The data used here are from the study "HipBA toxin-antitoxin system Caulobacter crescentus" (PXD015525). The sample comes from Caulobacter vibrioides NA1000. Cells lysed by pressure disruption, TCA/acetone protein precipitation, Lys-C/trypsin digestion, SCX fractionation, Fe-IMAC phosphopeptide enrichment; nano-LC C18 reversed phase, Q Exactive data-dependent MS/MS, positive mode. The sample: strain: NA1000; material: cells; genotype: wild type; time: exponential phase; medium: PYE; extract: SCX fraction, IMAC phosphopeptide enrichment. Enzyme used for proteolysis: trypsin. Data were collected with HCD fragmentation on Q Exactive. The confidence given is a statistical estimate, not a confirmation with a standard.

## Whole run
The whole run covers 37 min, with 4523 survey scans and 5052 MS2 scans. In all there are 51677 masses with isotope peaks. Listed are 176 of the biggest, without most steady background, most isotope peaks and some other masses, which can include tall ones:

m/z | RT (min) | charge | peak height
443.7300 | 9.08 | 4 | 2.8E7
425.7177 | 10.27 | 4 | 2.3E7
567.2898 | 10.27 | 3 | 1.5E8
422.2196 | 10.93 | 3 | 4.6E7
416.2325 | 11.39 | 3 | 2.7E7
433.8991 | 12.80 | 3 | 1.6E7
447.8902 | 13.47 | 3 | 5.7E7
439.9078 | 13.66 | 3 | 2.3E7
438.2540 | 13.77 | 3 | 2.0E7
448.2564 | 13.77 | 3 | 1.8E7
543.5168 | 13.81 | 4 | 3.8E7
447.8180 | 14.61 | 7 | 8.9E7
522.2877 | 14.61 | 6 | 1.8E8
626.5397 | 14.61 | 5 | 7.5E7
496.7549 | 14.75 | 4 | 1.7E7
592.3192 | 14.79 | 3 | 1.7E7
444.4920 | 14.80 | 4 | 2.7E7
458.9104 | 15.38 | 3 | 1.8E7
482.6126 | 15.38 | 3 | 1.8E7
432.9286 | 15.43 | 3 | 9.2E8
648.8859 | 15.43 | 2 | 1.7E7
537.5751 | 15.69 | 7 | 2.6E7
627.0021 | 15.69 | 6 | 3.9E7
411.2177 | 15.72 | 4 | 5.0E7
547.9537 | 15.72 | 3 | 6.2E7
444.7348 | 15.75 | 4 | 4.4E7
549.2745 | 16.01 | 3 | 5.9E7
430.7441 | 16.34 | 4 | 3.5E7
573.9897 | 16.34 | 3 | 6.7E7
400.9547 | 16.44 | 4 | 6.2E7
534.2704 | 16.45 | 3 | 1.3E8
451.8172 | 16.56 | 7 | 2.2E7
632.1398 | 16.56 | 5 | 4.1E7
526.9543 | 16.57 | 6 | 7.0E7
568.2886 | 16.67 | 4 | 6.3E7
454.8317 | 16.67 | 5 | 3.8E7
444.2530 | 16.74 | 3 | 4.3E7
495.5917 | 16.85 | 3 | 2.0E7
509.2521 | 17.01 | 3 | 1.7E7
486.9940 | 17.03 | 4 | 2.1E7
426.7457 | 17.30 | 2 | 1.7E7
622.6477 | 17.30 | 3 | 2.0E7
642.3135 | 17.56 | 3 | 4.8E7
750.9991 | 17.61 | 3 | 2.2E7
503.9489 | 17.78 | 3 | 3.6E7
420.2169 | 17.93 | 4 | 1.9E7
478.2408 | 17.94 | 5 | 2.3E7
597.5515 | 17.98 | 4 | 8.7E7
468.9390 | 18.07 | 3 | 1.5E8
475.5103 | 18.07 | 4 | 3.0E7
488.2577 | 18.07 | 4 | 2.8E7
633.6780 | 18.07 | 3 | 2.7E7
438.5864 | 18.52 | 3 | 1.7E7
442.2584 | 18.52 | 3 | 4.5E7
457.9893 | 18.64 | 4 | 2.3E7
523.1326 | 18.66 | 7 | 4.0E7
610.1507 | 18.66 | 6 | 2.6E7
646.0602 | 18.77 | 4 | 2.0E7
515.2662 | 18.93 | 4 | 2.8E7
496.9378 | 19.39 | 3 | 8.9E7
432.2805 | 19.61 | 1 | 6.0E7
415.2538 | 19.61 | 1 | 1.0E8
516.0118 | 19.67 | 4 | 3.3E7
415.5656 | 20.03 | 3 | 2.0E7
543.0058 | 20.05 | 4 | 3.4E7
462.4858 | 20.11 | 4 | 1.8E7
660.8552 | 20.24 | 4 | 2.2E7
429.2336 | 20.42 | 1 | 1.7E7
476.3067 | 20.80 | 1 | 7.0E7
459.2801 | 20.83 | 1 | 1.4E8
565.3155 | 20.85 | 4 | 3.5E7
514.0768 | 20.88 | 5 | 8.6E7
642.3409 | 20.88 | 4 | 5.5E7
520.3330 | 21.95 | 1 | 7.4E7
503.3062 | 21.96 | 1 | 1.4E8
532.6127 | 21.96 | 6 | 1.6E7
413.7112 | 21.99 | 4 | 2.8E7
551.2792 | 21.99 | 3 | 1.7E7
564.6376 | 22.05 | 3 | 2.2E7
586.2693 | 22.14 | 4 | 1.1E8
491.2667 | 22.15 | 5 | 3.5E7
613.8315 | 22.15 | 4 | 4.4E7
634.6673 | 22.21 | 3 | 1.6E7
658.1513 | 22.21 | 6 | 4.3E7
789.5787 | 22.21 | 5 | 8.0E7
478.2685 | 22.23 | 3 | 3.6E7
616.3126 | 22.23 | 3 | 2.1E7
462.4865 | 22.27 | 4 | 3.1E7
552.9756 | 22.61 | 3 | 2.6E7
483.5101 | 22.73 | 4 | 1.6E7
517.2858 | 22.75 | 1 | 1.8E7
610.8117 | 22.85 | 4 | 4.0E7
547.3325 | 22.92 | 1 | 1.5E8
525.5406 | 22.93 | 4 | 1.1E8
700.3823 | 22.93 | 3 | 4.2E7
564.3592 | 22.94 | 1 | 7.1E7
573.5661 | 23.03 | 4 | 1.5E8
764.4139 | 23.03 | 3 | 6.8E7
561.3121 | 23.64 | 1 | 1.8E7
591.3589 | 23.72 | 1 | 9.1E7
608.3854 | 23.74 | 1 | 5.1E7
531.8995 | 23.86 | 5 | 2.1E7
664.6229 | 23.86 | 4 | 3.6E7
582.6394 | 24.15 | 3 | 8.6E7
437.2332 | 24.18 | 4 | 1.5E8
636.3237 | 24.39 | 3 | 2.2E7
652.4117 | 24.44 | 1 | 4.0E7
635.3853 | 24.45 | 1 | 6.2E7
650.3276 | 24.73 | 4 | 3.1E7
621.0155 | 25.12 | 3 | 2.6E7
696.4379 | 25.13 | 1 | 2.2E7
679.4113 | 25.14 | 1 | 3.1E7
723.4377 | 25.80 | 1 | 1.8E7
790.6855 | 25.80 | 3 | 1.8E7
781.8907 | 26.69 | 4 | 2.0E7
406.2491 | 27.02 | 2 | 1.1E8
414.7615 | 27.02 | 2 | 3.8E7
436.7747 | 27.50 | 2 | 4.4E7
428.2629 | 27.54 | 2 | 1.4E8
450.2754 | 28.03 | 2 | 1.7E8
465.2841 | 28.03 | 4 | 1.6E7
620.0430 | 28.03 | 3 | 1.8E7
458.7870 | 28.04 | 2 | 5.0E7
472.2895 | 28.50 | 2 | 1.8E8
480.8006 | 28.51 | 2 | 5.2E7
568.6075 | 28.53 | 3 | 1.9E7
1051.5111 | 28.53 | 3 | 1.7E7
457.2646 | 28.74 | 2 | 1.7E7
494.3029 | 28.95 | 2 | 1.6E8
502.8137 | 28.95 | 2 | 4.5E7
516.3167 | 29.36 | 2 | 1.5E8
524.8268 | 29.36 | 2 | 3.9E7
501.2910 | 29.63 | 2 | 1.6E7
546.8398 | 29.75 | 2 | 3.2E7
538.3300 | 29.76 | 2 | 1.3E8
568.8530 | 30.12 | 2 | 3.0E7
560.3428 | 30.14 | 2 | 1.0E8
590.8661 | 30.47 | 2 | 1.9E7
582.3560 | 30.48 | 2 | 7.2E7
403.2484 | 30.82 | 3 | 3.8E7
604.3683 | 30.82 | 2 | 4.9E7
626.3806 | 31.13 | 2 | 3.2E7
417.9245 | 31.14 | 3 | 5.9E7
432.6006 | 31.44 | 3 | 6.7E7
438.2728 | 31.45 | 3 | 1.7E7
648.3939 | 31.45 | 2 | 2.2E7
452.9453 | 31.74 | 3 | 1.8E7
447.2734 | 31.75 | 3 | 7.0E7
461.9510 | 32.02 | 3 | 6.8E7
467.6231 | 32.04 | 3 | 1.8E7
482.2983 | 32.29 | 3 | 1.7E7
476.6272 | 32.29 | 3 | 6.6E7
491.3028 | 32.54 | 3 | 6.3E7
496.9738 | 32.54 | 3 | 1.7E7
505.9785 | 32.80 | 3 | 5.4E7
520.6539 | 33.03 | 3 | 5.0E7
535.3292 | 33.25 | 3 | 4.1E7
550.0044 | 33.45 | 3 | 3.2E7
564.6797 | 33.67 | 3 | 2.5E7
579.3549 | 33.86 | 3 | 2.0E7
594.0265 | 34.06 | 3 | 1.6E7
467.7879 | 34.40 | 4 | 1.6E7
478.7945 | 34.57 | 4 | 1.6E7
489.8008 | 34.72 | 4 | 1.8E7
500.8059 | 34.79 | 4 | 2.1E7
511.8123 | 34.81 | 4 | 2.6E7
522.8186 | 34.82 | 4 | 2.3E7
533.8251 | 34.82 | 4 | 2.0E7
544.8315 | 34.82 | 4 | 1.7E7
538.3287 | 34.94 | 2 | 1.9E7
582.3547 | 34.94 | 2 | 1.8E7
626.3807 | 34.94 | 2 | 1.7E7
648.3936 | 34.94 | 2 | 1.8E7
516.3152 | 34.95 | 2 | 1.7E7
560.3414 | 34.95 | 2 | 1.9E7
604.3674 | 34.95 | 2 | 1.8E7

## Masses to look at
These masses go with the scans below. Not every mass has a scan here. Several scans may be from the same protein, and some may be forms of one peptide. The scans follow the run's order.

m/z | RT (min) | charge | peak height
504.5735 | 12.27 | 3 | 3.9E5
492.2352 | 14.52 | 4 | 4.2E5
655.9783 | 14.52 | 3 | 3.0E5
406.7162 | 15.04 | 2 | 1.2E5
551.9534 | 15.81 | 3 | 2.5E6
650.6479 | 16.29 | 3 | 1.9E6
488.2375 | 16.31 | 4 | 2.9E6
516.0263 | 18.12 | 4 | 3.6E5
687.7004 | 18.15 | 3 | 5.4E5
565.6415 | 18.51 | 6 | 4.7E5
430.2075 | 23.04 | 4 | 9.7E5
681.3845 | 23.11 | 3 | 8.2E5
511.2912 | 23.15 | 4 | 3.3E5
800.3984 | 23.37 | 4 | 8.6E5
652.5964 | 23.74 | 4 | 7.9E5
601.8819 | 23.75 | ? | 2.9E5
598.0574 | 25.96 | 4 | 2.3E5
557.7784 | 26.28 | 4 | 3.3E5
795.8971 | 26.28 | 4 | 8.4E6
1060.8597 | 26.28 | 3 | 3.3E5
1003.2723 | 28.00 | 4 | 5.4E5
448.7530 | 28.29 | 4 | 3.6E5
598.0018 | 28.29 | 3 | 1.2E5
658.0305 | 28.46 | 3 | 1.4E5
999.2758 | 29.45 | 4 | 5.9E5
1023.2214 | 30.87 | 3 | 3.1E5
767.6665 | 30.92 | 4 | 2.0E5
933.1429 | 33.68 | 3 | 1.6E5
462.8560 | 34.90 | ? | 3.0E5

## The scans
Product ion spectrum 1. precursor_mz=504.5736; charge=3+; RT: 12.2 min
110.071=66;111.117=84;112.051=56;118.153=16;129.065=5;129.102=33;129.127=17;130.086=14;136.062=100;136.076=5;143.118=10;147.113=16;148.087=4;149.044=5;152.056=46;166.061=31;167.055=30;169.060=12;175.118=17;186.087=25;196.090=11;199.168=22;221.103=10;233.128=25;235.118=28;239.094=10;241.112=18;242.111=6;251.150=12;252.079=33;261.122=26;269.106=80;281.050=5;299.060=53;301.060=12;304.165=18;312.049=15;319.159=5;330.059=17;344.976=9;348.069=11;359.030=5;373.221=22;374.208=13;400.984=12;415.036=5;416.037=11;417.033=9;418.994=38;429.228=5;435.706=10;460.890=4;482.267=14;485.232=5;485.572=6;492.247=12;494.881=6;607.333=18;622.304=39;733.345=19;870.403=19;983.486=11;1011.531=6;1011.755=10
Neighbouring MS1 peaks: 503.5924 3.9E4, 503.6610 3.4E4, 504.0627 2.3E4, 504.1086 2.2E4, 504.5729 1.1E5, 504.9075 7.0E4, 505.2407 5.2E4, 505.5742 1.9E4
Putative peptide: MHPYLHAQSQGDK
P(correct): 99%
Next best: none
Annotation:
269.11,b2
110.07,immonium H
622.30,y11++
129.10,y1-H2O
870.40,y8
733.35,y7
241.11,a2
147.11,y1
130.09,y1-NH3
374.21,PYL internal
492.25,y9++
983.49,y9
435.71,y8++
136.08,immonium Y
319.16,y3
460.89,y12+++

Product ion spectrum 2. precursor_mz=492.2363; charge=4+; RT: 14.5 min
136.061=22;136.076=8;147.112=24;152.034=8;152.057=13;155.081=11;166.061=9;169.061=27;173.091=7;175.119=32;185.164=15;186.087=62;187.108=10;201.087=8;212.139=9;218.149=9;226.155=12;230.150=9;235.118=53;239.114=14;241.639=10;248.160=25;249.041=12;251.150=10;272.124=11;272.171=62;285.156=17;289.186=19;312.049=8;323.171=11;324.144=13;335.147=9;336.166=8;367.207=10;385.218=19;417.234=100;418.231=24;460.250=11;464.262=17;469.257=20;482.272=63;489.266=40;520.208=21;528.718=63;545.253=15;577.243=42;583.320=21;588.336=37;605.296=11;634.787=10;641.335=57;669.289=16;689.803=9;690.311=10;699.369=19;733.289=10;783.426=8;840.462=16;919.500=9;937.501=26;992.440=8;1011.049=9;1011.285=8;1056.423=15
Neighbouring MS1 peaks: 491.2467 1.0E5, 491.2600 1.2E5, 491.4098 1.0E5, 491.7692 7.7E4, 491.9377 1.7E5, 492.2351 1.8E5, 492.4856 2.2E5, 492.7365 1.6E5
Putative peptide: WHAM(ox)RDQDPPQVAEAAK
P(correct): 99%
Next best: none
Annotation:
528.72,b8++
577.24,b9++
489.27,y5
588.34,y6
147.11,y1
418.23,y4
520.21,b8-NH3++
289.19,y3
699.37,y7-NH3
1056.42,b8
324.14,b2
323.17,PPQ internal
272.12,AEA internal
690.31,b11++ iso1
218.15,y2
689.80,b11++

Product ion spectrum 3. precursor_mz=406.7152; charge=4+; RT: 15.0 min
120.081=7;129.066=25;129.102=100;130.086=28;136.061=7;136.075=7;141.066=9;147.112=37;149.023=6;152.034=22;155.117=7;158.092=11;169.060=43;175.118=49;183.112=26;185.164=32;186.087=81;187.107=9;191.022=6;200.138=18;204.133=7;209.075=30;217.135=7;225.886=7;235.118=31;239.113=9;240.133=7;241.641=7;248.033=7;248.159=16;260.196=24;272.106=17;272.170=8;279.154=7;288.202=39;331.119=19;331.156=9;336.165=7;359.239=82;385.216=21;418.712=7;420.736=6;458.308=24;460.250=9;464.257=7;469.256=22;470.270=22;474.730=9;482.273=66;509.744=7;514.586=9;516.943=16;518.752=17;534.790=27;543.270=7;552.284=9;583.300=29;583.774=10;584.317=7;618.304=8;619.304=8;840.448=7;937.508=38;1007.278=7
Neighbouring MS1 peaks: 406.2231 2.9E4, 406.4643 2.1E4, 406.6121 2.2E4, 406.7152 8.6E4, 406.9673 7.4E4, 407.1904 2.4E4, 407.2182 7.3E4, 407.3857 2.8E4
Putative peptide: GQANKHPMTAEVALR isolated at M+1
P(correct): 90%
Next best: none
Annotation:
359.24,y3
186.09,b2
175.12,y1
169.06,b2-NH3
288.20,y2
458.31,y4
518.75,b10++
158.09,a2
239.11,b3-H2O
619.30,b6-H2O iso1
618.30,b6-H2O
509.74,b10-H2O++

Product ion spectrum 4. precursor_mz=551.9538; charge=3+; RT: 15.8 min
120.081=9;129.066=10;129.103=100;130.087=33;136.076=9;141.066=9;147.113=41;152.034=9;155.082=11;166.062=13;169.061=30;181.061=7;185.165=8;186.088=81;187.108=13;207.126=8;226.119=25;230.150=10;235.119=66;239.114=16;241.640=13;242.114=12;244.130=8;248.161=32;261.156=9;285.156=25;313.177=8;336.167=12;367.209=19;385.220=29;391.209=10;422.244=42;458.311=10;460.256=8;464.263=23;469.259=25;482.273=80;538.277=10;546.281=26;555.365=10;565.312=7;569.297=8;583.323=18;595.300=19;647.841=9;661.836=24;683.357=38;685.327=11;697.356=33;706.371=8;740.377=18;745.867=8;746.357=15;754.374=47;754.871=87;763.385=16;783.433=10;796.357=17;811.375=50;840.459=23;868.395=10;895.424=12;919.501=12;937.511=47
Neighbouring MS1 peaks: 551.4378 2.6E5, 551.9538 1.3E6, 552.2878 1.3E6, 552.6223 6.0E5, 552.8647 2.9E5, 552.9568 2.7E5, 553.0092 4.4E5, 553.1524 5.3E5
Putative peptide: RAYFGTDGIRGQANK
P(correct): 99%
Next best: none
Annotation:
129.10,y1-H2O
811.38,b7
754.37,b14++
422.24,y8++
147.11,y1
697.36,b13++
130.09,y1-NH3
385.22,y7-NH3++
546.28,precursor-NH3+++
661.84,b12++
595.30,b5
740.38,y14-H2O++
538.28,b4
391.21,b3
868.40,b8
261.16,y2
136.08,immonium Y
120.08,immonium F
569.30,b10++
244.13,y2-NH3
460.26,y4
745.87,b14-NH3++

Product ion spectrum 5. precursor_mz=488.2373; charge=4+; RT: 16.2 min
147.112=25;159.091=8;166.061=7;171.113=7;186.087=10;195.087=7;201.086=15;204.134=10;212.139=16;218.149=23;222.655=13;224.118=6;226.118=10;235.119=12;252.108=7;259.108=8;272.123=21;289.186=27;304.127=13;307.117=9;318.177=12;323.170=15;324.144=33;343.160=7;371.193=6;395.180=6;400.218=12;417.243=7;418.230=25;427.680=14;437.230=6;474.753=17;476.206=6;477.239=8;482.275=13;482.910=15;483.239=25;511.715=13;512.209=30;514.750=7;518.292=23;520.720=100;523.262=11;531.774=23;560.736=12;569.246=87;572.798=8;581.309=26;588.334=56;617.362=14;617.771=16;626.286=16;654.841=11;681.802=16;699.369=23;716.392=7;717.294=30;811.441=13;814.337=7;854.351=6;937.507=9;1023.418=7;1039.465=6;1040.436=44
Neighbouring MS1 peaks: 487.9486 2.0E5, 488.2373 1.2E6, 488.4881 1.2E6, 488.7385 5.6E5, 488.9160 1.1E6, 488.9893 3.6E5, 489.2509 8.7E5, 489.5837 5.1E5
Compared with scan 2, the neutral mass is about 16.00 Da lighter. Shared peaks include that scan's b2, y1, y2, y3, y4 and y6. Shifted by that mass, divided by the ion's charge: scan 2's b8 to 1040.44, b8++ to 520.72, b9++ to 569.25, b11++ to 681.80.
Putative peptide: WHAMRDQDPPQVAEAAK
P(correct): 99%
Next best: none
Annotation:
520.72,b8++
569.25,b9++
588.33,y6
1040.44,b8
324.14,b2
512.21,b8-NH3++
289.19,y3
147.11,y1
418.23,y4
699.37,y7-NH3
218.15,y2
272.12,AEA internal
617.77,b10++
681.80,b11++
323.17,PPQ internal
201.09,AE internal
511.72,b8-H2O++
400.22,y4-H2O
560.74,b9-NH3++
226.12,PQ internal
159.09,immonium W
716.39,y7
343.16,AEAA internal
171.11,VA internal
395.18,b3
371.19,VAEA internal

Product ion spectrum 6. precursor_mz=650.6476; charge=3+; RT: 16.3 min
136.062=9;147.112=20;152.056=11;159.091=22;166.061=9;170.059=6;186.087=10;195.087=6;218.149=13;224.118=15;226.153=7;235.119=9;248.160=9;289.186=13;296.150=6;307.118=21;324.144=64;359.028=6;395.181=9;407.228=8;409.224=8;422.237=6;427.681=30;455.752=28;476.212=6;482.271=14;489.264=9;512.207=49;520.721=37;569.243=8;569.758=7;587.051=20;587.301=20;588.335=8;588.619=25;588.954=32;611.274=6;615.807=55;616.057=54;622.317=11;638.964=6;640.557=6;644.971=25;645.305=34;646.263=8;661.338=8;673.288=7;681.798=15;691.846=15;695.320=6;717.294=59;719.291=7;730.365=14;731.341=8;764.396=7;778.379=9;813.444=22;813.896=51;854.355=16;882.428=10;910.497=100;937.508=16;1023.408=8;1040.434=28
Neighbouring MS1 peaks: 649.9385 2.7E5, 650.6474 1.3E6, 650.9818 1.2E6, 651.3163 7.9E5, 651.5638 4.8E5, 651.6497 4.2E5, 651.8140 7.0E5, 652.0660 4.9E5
The same neutral mass as scan 5, in a different charge state and at about the same time. The peaks in common include that scan's b8, b8++, b9++, b11++, y1, y2, y3 and y6.
Putative peptide: WHAMRDQDPPQVAEAAK
P(correct): 99%
Next best: none
Annotation:
910.50,y9
324.14,b2
813.90,y15++
512.21,b8-NH3++
520.72,b8++
645.31,precursor-NH3+++ iso1
588.95,y16+++ iso1
1040.43,b8
455.75,y9++
644.97,precursor-NH3+++
588.62,y16+++
159.09,immonium W
813.44,y8
147.11,y1
681.80,b11++
218.15,y2
289.19,y3
622.32,PPQVAE internal
882.43,y16++
489.26,y5
778.38,y14++
395.18,b3
1023.41,b8-NH3
407.23,y8++
731.34,b12++
588.34,y6
569.24,b9++
673.29,b11-NH3++
296.15,a2
422.24,PPQV internal

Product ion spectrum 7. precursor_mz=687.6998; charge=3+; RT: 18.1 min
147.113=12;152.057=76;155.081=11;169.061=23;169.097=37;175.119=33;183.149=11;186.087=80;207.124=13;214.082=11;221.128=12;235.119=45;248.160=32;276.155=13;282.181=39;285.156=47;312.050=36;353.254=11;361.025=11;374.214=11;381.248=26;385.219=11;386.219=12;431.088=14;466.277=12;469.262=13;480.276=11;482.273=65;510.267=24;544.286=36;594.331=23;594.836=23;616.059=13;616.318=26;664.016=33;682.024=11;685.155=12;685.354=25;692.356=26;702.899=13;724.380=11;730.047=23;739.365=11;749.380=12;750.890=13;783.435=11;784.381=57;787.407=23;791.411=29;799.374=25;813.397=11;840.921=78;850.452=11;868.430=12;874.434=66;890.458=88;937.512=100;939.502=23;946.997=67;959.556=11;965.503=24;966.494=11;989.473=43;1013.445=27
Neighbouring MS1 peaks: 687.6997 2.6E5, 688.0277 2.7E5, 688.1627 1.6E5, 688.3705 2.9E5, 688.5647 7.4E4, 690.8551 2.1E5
Putative peptide: APIVIGRDHLDSGSVASPNR
P(correct): 99%
Next best: none
Annotation:
890.46,y17++
840.92,y16++
947.00,y18++
874.43,y9
784.38,y15++
989.47,y10
282.18,b3
169.10,b2
544.29,y5
175.12,y1
664.02,y19+++
381.25,b4
594.84,b11++ iso1
787.41,y8
594.33,b11++
750.89,b15-NH3++
386.22,y3
959.56,b9
480.28,b9++
682.02,precursor-NH3+++
353.25,a4

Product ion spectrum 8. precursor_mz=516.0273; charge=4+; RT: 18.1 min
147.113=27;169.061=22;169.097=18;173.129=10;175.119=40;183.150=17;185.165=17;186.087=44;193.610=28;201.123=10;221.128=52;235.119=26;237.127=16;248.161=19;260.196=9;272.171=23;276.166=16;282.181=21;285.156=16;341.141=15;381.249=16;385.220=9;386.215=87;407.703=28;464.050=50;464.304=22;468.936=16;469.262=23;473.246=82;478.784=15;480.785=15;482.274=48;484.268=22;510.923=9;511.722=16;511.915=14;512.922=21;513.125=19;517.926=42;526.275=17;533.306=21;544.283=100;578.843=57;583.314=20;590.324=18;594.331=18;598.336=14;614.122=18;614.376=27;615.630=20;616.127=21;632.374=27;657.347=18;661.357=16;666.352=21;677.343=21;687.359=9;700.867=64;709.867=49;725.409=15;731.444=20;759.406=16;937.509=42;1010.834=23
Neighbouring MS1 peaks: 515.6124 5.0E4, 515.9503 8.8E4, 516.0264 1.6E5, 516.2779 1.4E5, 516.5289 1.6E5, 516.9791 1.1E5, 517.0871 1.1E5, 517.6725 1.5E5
The same neutral mass as scan 7, at another charge and at about the same time. The peaks in common include scan 7's b2, b3, b4, b11++, y1, y3 and y5.
Putative peptide: APIVIGRDHLDSGSVASPNR
P(correct): 99%
Next best: none
Annotation:
544.28,y5
386.22,y3
473.25,y4
700.87,b14-H2O++
709.87,b14++
175.12,y1
193.61,y3++
666.35,b13++
282.18,b3
594.33,b11++
657.35,b13-H2O++
169.10,b2
526.28,y5-H2O
237.13,y4++
381.25,b4
759.41,b15++

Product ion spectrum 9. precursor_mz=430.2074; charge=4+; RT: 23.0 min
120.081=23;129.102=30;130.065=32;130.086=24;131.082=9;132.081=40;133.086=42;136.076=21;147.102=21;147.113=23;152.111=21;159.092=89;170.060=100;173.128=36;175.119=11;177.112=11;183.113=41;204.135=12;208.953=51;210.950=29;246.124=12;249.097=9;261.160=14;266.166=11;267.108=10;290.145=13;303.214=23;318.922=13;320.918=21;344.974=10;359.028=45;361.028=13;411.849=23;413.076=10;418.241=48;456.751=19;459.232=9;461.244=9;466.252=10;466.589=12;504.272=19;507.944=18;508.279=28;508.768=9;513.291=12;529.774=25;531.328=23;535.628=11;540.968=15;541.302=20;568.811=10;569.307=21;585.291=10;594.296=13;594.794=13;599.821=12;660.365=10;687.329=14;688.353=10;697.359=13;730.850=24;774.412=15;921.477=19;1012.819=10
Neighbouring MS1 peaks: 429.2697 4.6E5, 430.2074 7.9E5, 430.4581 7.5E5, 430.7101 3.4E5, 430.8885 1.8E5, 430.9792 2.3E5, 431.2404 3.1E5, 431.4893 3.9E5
Putative peptide: WASWEHFNELDRK
P(correct): 99%
Next best: none
Annotation:
159.09,immonium W
418.24,y3
129.10,y1-H2O
529.77,y8++
130.09,y1-NH3
730.85,y11++
303.21,y2
120.08,immonium F
147.11,y1
531.33,y4
152.11,y2++
921.48,y7
774.41,y6
687.33,y10++
594.79,y9++ iso1
594.30,y9++
266.17,y4++
660.37,y5
585.29,y9-H2O++
461.24,y7++

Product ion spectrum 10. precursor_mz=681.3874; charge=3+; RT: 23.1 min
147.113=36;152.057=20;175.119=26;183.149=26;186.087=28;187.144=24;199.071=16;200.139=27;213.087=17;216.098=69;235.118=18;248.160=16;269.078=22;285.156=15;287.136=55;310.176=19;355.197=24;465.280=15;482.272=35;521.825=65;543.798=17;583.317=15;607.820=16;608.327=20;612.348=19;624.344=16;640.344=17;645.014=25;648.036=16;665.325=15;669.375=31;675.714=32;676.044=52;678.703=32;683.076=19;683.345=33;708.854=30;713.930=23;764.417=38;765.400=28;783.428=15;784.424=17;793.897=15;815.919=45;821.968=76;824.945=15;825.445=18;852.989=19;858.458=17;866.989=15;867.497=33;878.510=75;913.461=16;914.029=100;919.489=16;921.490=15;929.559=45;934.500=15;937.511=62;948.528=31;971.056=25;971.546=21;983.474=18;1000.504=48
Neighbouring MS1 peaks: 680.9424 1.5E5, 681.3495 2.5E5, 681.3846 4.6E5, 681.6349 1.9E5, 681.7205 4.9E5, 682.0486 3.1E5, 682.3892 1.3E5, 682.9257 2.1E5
Putative peptide: TNALSEIRDIPGRPVIYK
P(correct): 99%
Next best: none
Annotation:
914.03,y16++
821.97,y14++
878.51,y15++
216.10,b2
521.83,y9++
287.14,b3
676.04,precursor-NH3+++ iso1
1000.50,b9
929.56,y8
147.11,y1
482.27,RDIP internal
675.71,precursor-NH3+++
948.53,b17++
186.09,NA internal
971.06,y17++
713.93,y12++
310.18,y2
983.47,b9-NH3
199.07,b2-NH3
465.28,y8++
866.99,b16++

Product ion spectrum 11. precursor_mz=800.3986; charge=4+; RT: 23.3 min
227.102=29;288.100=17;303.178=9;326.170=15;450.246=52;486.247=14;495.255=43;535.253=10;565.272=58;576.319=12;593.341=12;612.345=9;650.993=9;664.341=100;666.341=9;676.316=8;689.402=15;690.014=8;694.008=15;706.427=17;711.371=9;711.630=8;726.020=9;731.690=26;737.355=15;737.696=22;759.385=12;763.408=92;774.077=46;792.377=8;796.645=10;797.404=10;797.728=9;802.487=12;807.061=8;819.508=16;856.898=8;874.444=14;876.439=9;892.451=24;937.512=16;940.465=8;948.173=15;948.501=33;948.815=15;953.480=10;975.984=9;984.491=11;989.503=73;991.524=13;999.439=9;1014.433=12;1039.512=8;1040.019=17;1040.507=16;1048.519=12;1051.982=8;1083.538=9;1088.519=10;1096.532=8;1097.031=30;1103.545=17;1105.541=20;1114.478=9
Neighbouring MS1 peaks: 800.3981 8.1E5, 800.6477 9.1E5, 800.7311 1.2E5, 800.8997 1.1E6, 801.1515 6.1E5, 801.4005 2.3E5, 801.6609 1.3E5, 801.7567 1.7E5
Putative peptide: QLTHLLIYNN(deam)GEHPHQAQNPEVVDFAGR
P(correct): 75%
Next best: none
Annotation:
664.34,y6
763.41,y7
989.50,y9
565.27,y5
450.25,y4
495.26,y9++
1097.03,b19-NH3++
227.10,PE internal
892.45,y8
737.70,b19+++ iso1
1105.54,b19++
1040.02,b18-H2O++ iso1
706.43,b6
1103.55,y10
819.51,b7
326.17,b3-NH3
689.40,b6-NH3
737.36,b19+++
486.25,y9-H2O++
874.44,y8-H2O
593.34,b5
576.32,b5-NH3
802.49,b7-NH3
1048.52,b18++
984.49,b17++
303.18,y3
975.98,b17-NH3++
676.32,PHQAQN internal
940.47,b16-NH3++
1096.53,b19-H2O++
1039.51,b18-H2O++
1051.98,y19++

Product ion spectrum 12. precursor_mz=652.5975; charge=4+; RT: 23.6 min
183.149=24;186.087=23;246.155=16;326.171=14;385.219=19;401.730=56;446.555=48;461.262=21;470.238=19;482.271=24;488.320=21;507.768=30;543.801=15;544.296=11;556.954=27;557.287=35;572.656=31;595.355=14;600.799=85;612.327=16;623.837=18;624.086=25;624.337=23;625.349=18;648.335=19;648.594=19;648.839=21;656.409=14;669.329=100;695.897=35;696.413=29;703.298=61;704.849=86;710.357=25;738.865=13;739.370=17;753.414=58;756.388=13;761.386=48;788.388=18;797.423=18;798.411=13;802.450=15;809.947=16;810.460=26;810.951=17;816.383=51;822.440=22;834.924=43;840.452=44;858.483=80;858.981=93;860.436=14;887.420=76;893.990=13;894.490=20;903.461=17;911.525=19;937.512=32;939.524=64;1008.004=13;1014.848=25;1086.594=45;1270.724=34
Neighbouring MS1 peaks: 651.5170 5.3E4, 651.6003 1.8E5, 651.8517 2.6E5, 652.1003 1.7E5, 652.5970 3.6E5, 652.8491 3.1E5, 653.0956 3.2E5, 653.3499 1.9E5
Putative peptide: DRLPITGSVFLAHGEPDATEGLRR
P(correct): 99%
Next best: none
Annotation:
669.33,y12++
704.85,y13++
600.80,y11++
939.52,b9
401.73,y7++
446.56,y12+++
761.39,y14++
1086.59,b10
840.45,b8
834.92,y15++
557.29,y15+++ iso1
1270.72,b12
507.77,y9++
556.95,y15+++
624.09,y23++++ iso1
482.27,b4
624.34,y23++++ iso2
822.44,b8-H2O
461.26,b9-H2O++
385.22,b3
648.34,precursor-NH3++++
911.53,a9
470.24,y13+++
797.42,b15++
623.84,y23++++
903.46,b17++
802.45,y7
543.80,b10++
595.36,b5
Looks chimeric with: SGRSDEALAPLDAAIARHPADVTLR (4+), giving y4 488.32, b7 703.30, b8 816.38, b9 887.42

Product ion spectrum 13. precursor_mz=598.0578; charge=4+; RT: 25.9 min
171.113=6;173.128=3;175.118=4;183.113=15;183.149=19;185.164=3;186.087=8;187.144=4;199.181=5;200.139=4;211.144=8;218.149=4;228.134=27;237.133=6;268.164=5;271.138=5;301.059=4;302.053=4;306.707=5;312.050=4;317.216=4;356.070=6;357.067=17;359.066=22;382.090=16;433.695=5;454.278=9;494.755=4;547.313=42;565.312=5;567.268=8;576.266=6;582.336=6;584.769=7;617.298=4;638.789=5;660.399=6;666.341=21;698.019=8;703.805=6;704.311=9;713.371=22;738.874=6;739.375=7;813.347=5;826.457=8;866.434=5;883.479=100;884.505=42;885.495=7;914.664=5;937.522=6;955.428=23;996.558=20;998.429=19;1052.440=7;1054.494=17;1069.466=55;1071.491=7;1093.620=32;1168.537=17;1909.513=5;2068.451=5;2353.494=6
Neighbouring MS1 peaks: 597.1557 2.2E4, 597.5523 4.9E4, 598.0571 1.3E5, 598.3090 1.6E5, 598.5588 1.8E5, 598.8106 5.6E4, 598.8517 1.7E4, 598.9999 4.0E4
Putative peptide: GAVASFRGDSYANPLGLMQHVAK
P(correct): 90%
Next best: none
Annotation:
883.48,y8
547.31,y10++
1093.62,y10
228.13,b3
713.37,y6
996.56,y9
454.28,y4
826.46,y7
582.34,y5
565.31,y5-NH3
268.16,PLG internal
317.22,y3
218.15,y2
200.14,a3

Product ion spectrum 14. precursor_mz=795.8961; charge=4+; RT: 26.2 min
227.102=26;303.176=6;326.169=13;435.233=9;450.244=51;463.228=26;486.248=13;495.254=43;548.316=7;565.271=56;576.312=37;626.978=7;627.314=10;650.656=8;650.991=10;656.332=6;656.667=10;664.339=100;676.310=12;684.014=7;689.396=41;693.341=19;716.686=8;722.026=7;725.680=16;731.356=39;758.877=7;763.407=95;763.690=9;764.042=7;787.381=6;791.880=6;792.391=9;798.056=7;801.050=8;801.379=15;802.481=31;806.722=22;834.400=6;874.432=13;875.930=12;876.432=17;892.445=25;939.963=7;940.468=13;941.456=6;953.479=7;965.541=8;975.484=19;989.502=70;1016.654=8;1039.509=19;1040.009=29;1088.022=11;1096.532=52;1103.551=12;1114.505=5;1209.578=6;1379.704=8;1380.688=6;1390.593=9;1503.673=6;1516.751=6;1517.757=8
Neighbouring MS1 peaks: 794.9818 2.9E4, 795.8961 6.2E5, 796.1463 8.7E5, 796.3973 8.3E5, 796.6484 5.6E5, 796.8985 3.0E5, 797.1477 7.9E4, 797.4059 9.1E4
Putative peptide: (pyro)-QLTHLLIYNNGEHPHQAQNPEVVDFAGR
P(correct): 99%
Next best: none
Annotation:
664.34,y6
763.41,y7
989.50,y9
565.27,y5
1096.53,b19++
450.24,y4
495.25,y9++
689.40,b6
731.36,b19+++
576.31,b5
802.48,b7
1040.01,b18++ iso1
463.23,b4
227.10,PE internal
892.45,y8
806.72,b21+++
975.48,b17++
1039.51,b18++
693.34,b18+++
876.43,b15++ iso1
486.25,y9-H2O++
874.43,y8-H2O
326.17,b3
940.47,b16++ iso1
1103.55,y10
676.31,PHQAQN internal
875.93,b15++
1088.02,b19-NH3++
650.99,b17+++ iso1
627.31,b16+++ iso1
435.23,a4
965.54,b8
650.66,b17+++
1517.76,b13 iso1
548.32,a5
758.88,b13++
626.98,b16+++
939.96,b16++
1209.58,b21++
303.18,y3
1516.75,b13

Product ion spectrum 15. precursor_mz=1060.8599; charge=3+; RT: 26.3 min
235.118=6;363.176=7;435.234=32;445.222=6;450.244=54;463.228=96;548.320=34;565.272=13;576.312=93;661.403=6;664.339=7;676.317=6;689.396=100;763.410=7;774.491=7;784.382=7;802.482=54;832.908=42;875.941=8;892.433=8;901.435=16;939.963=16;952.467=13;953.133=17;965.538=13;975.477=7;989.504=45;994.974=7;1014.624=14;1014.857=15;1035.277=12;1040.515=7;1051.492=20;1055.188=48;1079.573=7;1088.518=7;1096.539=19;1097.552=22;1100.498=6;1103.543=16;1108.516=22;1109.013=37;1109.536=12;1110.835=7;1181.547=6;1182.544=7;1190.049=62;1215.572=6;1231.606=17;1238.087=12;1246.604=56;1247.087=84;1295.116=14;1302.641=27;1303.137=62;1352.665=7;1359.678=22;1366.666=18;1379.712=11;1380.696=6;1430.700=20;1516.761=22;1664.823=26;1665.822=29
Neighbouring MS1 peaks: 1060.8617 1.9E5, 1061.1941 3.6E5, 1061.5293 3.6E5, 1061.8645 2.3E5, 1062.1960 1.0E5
Same neutral mass as scan 14, in a different charge state and at about the same time. The peaks in common include scan 14's b17++, b19++, y4, y5, y6, y7, y9 and y10.
Putative peptide: (pyro)-QLTHLLIYNNGEHPHQAQNPEVVDFAGR
P(correct): 99%
Next best: none
Annotation:
689.40,b6
463.23,b4
576.31,b5
1303.14,y23++
1190.05,y21++
1246.60,y22++
802.48,b7
450.24,y4
1055.19,precursor-NH3+++
989.50,y9
832.91,y15++
1109.01,y20++ iso1
548.32,a5
435.23,a4
1665.82,y15 iso1
1302.64,y12
1664.82,y15
1359.68,y24++
1516.76,b13
1108.52,y20++
1051.49,y19++
1430.70,y13
1096.54,b19++
1231.61,y11
1103.54,y10
939.96,b16++
901.44,y16++
965.54,b8
952.47,y25+++
565.27,y5
1238.09,y22-NH3++
1379.71,b12
875.94,b15++
892.43,y16-H2O++
1079.57,b9
784.38,y14++
763.41,y7
975.48,b17++
774.49,a7
664.34,y6
363.18,PHQ internal
1181.55,y21-NH3++
235.12,HP internal
676.32,PHQAQN internal
445.22,b4-H2O
661.40,a6

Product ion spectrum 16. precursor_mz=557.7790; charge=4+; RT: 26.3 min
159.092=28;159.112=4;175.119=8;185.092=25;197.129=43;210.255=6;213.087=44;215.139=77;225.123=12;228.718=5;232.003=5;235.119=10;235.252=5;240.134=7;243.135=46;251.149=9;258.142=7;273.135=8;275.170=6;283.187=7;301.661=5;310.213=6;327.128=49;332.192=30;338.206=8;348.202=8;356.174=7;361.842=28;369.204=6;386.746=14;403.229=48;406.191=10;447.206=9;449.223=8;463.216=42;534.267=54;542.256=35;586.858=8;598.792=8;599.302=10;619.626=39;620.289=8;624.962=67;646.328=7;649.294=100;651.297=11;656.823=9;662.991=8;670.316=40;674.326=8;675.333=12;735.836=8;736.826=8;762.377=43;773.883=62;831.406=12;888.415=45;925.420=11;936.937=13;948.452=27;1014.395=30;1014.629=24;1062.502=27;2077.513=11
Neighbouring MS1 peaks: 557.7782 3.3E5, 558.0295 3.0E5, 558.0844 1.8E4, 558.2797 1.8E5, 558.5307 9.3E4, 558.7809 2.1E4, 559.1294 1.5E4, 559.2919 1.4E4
Putative peptide: ELIPDNPHLHNWLDMAGQK
P(correct): 99%
Next best: none
Annotation:
649.29,y6
215.14,a2
624.96,y16+++
773.88,y13++
534.27,y5
327.13,PDN internal
403.23,y4
243.14,b2
888.42,y15++
213.09,PD internal
762.38,y7
332.19,y3
159.09,immonium W
1062.50,y9
948.45,y8
185.09,PD-CO internal
936.94,y16++
225.12,b2-H2O
599.30,PHLHN internal
235.12,PH internal
251.15,HL internal
656.82,y11++
338.21,b3-H2O
674.33,PDNPHL internal
348.20,PHL internal
258.14,y2-NH3
275.17,y2

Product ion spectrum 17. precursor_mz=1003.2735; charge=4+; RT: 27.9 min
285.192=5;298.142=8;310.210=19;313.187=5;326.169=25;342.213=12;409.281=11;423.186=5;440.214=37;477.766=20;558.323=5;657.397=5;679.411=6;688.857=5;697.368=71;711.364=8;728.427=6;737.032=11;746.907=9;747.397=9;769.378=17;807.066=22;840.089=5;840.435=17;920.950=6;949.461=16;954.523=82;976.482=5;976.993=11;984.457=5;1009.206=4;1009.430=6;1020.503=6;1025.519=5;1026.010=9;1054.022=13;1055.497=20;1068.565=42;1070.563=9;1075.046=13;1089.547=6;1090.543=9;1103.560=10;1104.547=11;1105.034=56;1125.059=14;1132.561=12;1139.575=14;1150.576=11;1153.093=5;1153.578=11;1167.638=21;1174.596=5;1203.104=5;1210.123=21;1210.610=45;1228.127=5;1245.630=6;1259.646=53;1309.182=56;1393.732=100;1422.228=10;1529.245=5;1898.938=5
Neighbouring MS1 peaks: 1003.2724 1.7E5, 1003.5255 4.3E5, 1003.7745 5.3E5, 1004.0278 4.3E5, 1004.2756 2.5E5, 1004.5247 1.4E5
Putative peptide: IGAAGPIVIDNSSHFRM(ox)DPDVPLVVPEVNPEAVNSLPK
P(correct): 45%
Next best: IGAAGPIVIDNSSHFRM(ox)DPDVPLVVPEVNPEAVNSIPK (prob. 45%)
Mass alone cannot separate the I and L versions.
Annotation under the best match:
1393.73,y13
954.52,y9
697.37,y13++
1105.03,b21++
1309.18,b25++
1259.65,b24++
1068.57,y10
440.21,PEVN internal
326.17,VPE internal
807.07,b23+++
1167.64,y11
1210.12,b23++
1055.50,b20++
477.77,y9++
310.21,PIV internal
840.44,y8-NH3
769.38,b22+++
949.46,b18++
737.03,b21+++
1153.58,b22++
409.28,VPLV internal
1422.23,b27++
746.91,y14++
679.41,b8
728.43,y7
558.32,y5
657.40,y6
313.19,b4
285.19,a4
688.86,y13-NH3++
840.09,b24+++

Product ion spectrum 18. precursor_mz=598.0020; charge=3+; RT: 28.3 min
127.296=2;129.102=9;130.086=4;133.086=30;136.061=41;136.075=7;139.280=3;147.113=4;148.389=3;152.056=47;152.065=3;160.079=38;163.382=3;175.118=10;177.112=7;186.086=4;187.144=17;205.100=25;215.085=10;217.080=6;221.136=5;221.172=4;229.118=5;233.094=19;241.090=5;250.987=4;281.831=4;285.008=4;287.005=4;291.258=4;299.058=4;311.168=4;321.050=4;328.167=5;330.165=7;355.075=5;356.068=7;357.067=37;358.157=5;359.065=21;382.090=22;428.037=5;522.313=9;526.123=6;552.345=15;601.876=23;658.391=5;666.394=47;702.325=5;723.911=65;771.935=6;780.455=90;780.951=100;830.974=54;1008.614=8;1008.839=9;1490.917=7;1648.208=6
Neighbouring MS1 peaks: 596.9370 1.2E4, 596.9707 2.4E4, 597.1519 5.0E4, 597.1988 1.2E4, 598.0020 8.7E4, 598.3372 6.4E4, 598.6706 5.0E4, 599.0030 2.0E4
Putative peptide: MTLDEVQAILRPHLR
P(correct): 99%
Next best: none
Annotation:
780.95,y13++ iso1
780.46,y13++
723.91,y12++
830.97,y14++
666.39,y11++
205.10,a2
601.88,y10++
233.09,b2
552.35,y9++
215.09,b2-H2O
175.12,y1
522.31,y4
330.17,TLD internal
771.94,y13-NH3++
358.16,LDE internal
229.12,LD internal
328.17,b3-H2O

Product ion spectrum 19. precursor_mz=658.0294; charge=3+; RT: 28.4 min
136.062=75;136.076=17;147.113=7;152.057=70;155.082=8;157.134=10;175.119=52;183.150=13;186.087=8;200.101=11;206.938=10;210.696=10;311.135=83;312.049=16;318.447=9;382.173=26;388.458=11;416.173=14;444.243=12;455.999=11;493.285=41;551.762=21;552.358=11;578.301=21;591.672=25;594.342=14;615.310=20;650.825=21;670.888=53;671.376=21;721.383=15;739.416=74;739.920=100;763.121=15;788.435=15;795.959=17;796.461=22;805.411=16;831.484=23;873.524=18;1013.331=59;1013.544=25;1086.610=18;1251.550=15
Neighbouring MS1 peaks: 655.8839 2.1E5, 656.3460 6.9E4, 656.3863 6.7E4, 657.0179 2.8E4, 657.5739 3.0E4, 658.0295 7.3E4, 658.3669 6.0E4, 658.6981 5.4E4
Putative peptide: (pyro)-QAQALHVRPDLEIVMLR
P(correct): 90%
Next best: none
Annotation:
739.92,y12++ iso1
311.14,b3
739.42,y12++
670.89,y11++
175.12,y1
382.17,b4
831.48,y14++
796.46,y13++ iso1
873.52,y7
795.96,y13++
444.24,b8++
155.08,a2

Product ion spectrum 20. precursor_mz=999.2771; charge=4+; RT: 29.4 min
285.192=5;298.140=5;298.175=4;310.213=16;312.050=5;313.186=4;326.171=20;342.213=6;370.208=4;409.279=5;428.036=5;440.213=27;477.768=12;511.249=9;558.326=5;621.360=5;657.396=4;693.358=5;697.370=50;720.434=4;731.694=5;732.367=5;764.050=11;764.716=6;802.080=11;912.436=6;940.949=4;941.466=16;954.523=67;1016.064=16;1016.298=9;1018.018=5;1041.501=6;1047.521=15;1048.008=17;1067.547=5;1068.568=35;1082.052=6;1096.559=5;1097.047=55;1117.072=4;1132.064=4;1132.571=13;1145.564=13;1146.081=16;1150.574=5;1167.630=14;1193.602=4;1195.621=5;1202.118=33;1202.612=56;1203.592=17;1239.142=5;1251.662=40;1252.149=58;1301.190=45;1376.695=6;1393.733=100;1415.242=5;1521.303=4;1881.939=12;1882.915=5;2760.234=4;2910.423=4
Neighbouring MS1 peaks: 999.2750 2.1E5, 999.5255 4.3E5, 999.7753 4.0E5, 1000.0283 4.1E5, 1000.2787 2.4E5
Putative peptide: IGAAGPIVIDNSSHFRMDPDVPLVVPEVNPEAVNSLPK
P(correct): 45%
Next best: IGAAGPIVIDNSSHFRMDPDVPLVVPEVNPEAVNSIPK (prob. 45%)
Mass alone cannot separate the I and L versions.
Annotation under the best match:
1393.73,y13
954.52,y9
1202.61,b23++ iso1
1097.05,b21++
697.37,y13++
1301.19,b25++
1251.66,b24++
1068.57,y10
1202.12,b23++
440.21,PEVN internal
326.17,VPE internal
941.47,b18++
310.21,PIV internal
1047.52,b20++
1167.63,y11
1145.56,b22++
1881.94,b18
477.77,y9++
764.05,b22+++
511.25,PEAVN internal
342.21,a5
1376.70,y13-NH3
285.19,a4
558.33,y5
409.28,VPLV internal
298.14,PEA internal
731.69,b21+++
621.36,PDVPLV internal
1195.62,b13
1193.60,b23-NH3++
370.21,b5
313.19,b4
298.18,SLP internal
657.40,y6

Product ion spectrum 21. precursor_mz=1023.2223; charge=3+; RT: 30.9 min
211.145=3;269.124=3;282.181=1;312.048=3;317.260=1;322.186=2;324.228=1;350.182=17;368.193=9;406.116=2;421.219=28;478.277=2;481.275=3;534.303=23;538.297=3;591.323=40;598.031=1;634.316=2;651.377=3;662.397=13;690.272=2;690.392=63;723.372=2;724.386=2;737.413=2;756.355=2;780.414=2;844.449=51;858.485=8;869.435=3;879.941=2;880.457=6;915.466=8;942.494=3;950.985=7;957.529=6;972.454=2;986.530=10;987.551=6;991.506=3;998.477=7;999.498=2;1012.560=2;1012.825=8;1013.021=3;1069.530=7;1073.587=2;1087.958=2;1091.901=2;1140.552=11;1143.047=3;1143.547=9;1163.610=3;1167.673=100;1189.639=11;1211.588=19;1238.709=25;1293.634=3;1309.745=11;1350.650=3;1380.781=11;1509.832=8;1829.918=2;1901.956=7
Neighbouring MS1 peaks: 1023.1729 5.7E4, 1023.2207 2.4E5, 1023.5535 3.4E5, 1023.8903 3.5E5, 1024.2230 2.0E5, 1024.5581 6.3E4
Putative peptide: (fo)-IAHALGVPAGASKDEIEAAAPLIPIVTSGDR
P(correct): 85%
Next best: none
Annotation:
1167.67,y11
690.39,b7
844.45,y8
591.32,b6
421.22,b4
1238.71,y12
534.30,b5
350.18,b3
662.40,a7
1309.75,y13
1189.64,y24++
1380.78,y14
986.53,b11
858.49,b9
1509.83,y15
915.47,b19++
950.99,b20++
957.53,y9
211.15,PL internal
1829.92,b19
879.94,b18++
1073.59,b12
634.32,y6
322.19,a3
723.37,b15++
282.18,APL internal
324.23,PLI internal

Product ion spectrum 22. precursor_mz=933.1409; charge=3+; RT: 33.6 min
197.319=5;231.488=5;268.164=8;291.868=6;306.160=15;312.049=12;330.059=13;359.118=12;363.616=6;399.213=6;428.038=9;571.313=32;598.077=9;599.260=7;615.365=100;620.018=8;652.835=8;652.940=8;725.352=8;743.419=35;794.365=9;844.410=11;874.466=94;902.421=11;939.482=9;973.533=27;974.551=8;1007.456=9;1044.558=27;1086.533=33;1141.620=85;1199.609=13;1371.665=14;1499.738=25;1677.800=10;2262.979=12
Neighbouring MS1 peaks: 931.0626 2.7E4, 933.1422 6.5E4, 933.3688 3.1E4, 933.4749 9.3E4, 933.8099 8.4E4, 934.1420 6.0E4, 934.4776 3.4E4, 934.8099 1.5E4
Putative peptide: ALADSGDLTLELVGADDPAVMQPLVMR
P(correct): 90%
Next best: none
Annotation:
615.37,y5
874.47,y7
1141.62,y10
743.42,y6
1086.53,b11
571.31,y10++
1044.56,y9
973.53,y8
1499.74,y14
306.16,y2
1371.67,y12
1199.61,b12
359.12,GADD internal
844.41,b9
939.48,b10-H2O
268.16,PAV internal
725.35,b8-H2O

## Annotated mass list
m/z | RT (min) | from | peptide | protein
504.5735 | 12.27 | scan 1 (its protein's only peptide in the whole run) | MHPYLHAQSQGDK | Long-chain-fatty-acid--CoA ligase (A0A0H3C678) (rests on one peptide)
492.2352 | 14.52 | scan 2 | WHAM(ox)RDQDPPQVAEAAK | hutU
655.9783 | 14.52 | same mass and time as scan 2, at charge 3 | WHAM(ox)RDQDPPQVAEAAK | hutU
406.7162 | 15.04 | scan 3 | GQANKHPMTAEVALR isolated at M+1 | glmM
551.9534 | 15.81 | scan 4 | RAYFGTDGIRGQANK | glmM
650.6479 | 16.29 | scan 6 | WHAMRDQDPPQVAEAAK | hutU
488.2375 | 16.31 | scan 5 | WHAMRDQDPPQVAEAAK | hutU
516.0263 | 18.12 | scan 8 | APIVIGRDHLDSGSVASPNR | hutU
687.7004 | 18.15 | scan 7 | APIVIGRDHLDSGSVASPNR | hutU
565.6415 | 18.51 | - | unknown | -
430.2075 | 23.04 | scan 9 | WASWEHFNELDRK | hutU
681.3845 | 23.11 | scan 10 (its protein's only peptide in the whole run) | TNALSEIRDIPGRPVIYK | bamB (rests on one peptide)
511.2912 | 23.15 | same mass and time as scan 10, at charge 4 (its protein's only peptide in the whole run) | TNALSEIRDIPGRPVIYK | bamB (rests on one peptide)
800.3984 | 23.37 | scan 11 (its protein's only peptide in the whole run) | QLTHLLIYNN(deam)GEHPHQAQNPEVVDFAGR (uncertain) | rplM, if the peptide is right (rests on one peptide)
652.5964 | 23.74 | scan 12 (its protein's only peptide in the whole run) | DRLPITGSVFLAHGEPDATEGLRR | Metallo-beta-lactamase protein (A0A0H3C7Z2) (rests on one peptide)
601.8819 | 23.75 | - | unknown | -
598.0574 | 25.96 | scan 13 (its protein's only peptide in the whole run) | GAVASFRGDSYANPLGLMQHVAK | mfd (rests on one peptide)
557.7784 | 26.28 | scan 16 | ELIPDNPHLHNWLDMAGQK | hutU
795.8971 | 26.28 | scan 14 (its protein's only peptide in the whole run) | (pyro)-QLTHLLIYNNGEHPHQAQNPEVVDFAGR | rplM (rests on one peptide)
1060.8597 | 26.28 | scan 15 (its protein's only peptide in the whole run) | (pyro)-QLTHLLIYNNGEHPHQAQNPEVVDFAGR | rplM (rests on one peptide)
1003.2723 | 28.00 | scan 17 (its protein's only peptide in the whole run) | IGAAGPIVIDNSSHFRM(ox)DPDVPLVVPEVNPEAVNSLPK (I or L uncertain) | asd (rests on one peptide)
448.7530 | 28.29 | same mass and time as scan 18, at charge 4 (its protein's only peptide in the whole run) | MTLDEVQAILRPHLR | dnaA (rests on one peptide)
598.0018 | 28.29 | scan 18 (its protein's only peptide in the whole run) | MTLDEVQAILRPHLR | dnaA (rests on one peptide)
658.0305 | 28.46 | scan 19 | (pyro)-QAQALHVRPDLEIVMLR | hemC
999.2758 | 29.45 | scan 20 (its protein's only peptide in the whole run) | IGAAGPIVIDNSSHFRMDPDVPLVVPEVNPEAVNSLPK (I or L uncertain) | asd (rests on one peptide)
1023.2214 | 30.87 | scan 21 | (fo)-IAHALGVPAGASKDEIEAAAPLIPIVTSGDR | hemC
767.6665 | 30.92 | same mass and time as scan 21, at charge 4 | (fo)-IAHALGVPAGASKDEIEAAAPLIPIVTSGDR | hemC
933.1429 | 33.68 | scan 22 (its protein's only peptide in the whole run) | ALADSGDLTLELVGADDPAVMQPLVMR | TraB superfamily protein (A0A0H3CA42) (rests on one peptide)
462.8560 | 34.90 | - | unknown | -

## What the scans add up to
- Scans 2, 5, 6, 7, 8, 9 and 16: 4 peptides of Urocanate hydratase (hutU, B8H2R9). These scans cover residues 110-122, 282-298, 380-398 and 434-453 of its 554 residues.
- Scans 3 and 4: 2 peptides of Phosphoglucosamine mutase (glmM, B8GXK7). These scans cover residues 4-28 of its 448 residues.
- Scans 19 and 21: 2 peptides of Porphobilinogen deaminase (hemC, B8GXG1). These scans cover residues 28-58 and 144-160 of its 322 residues.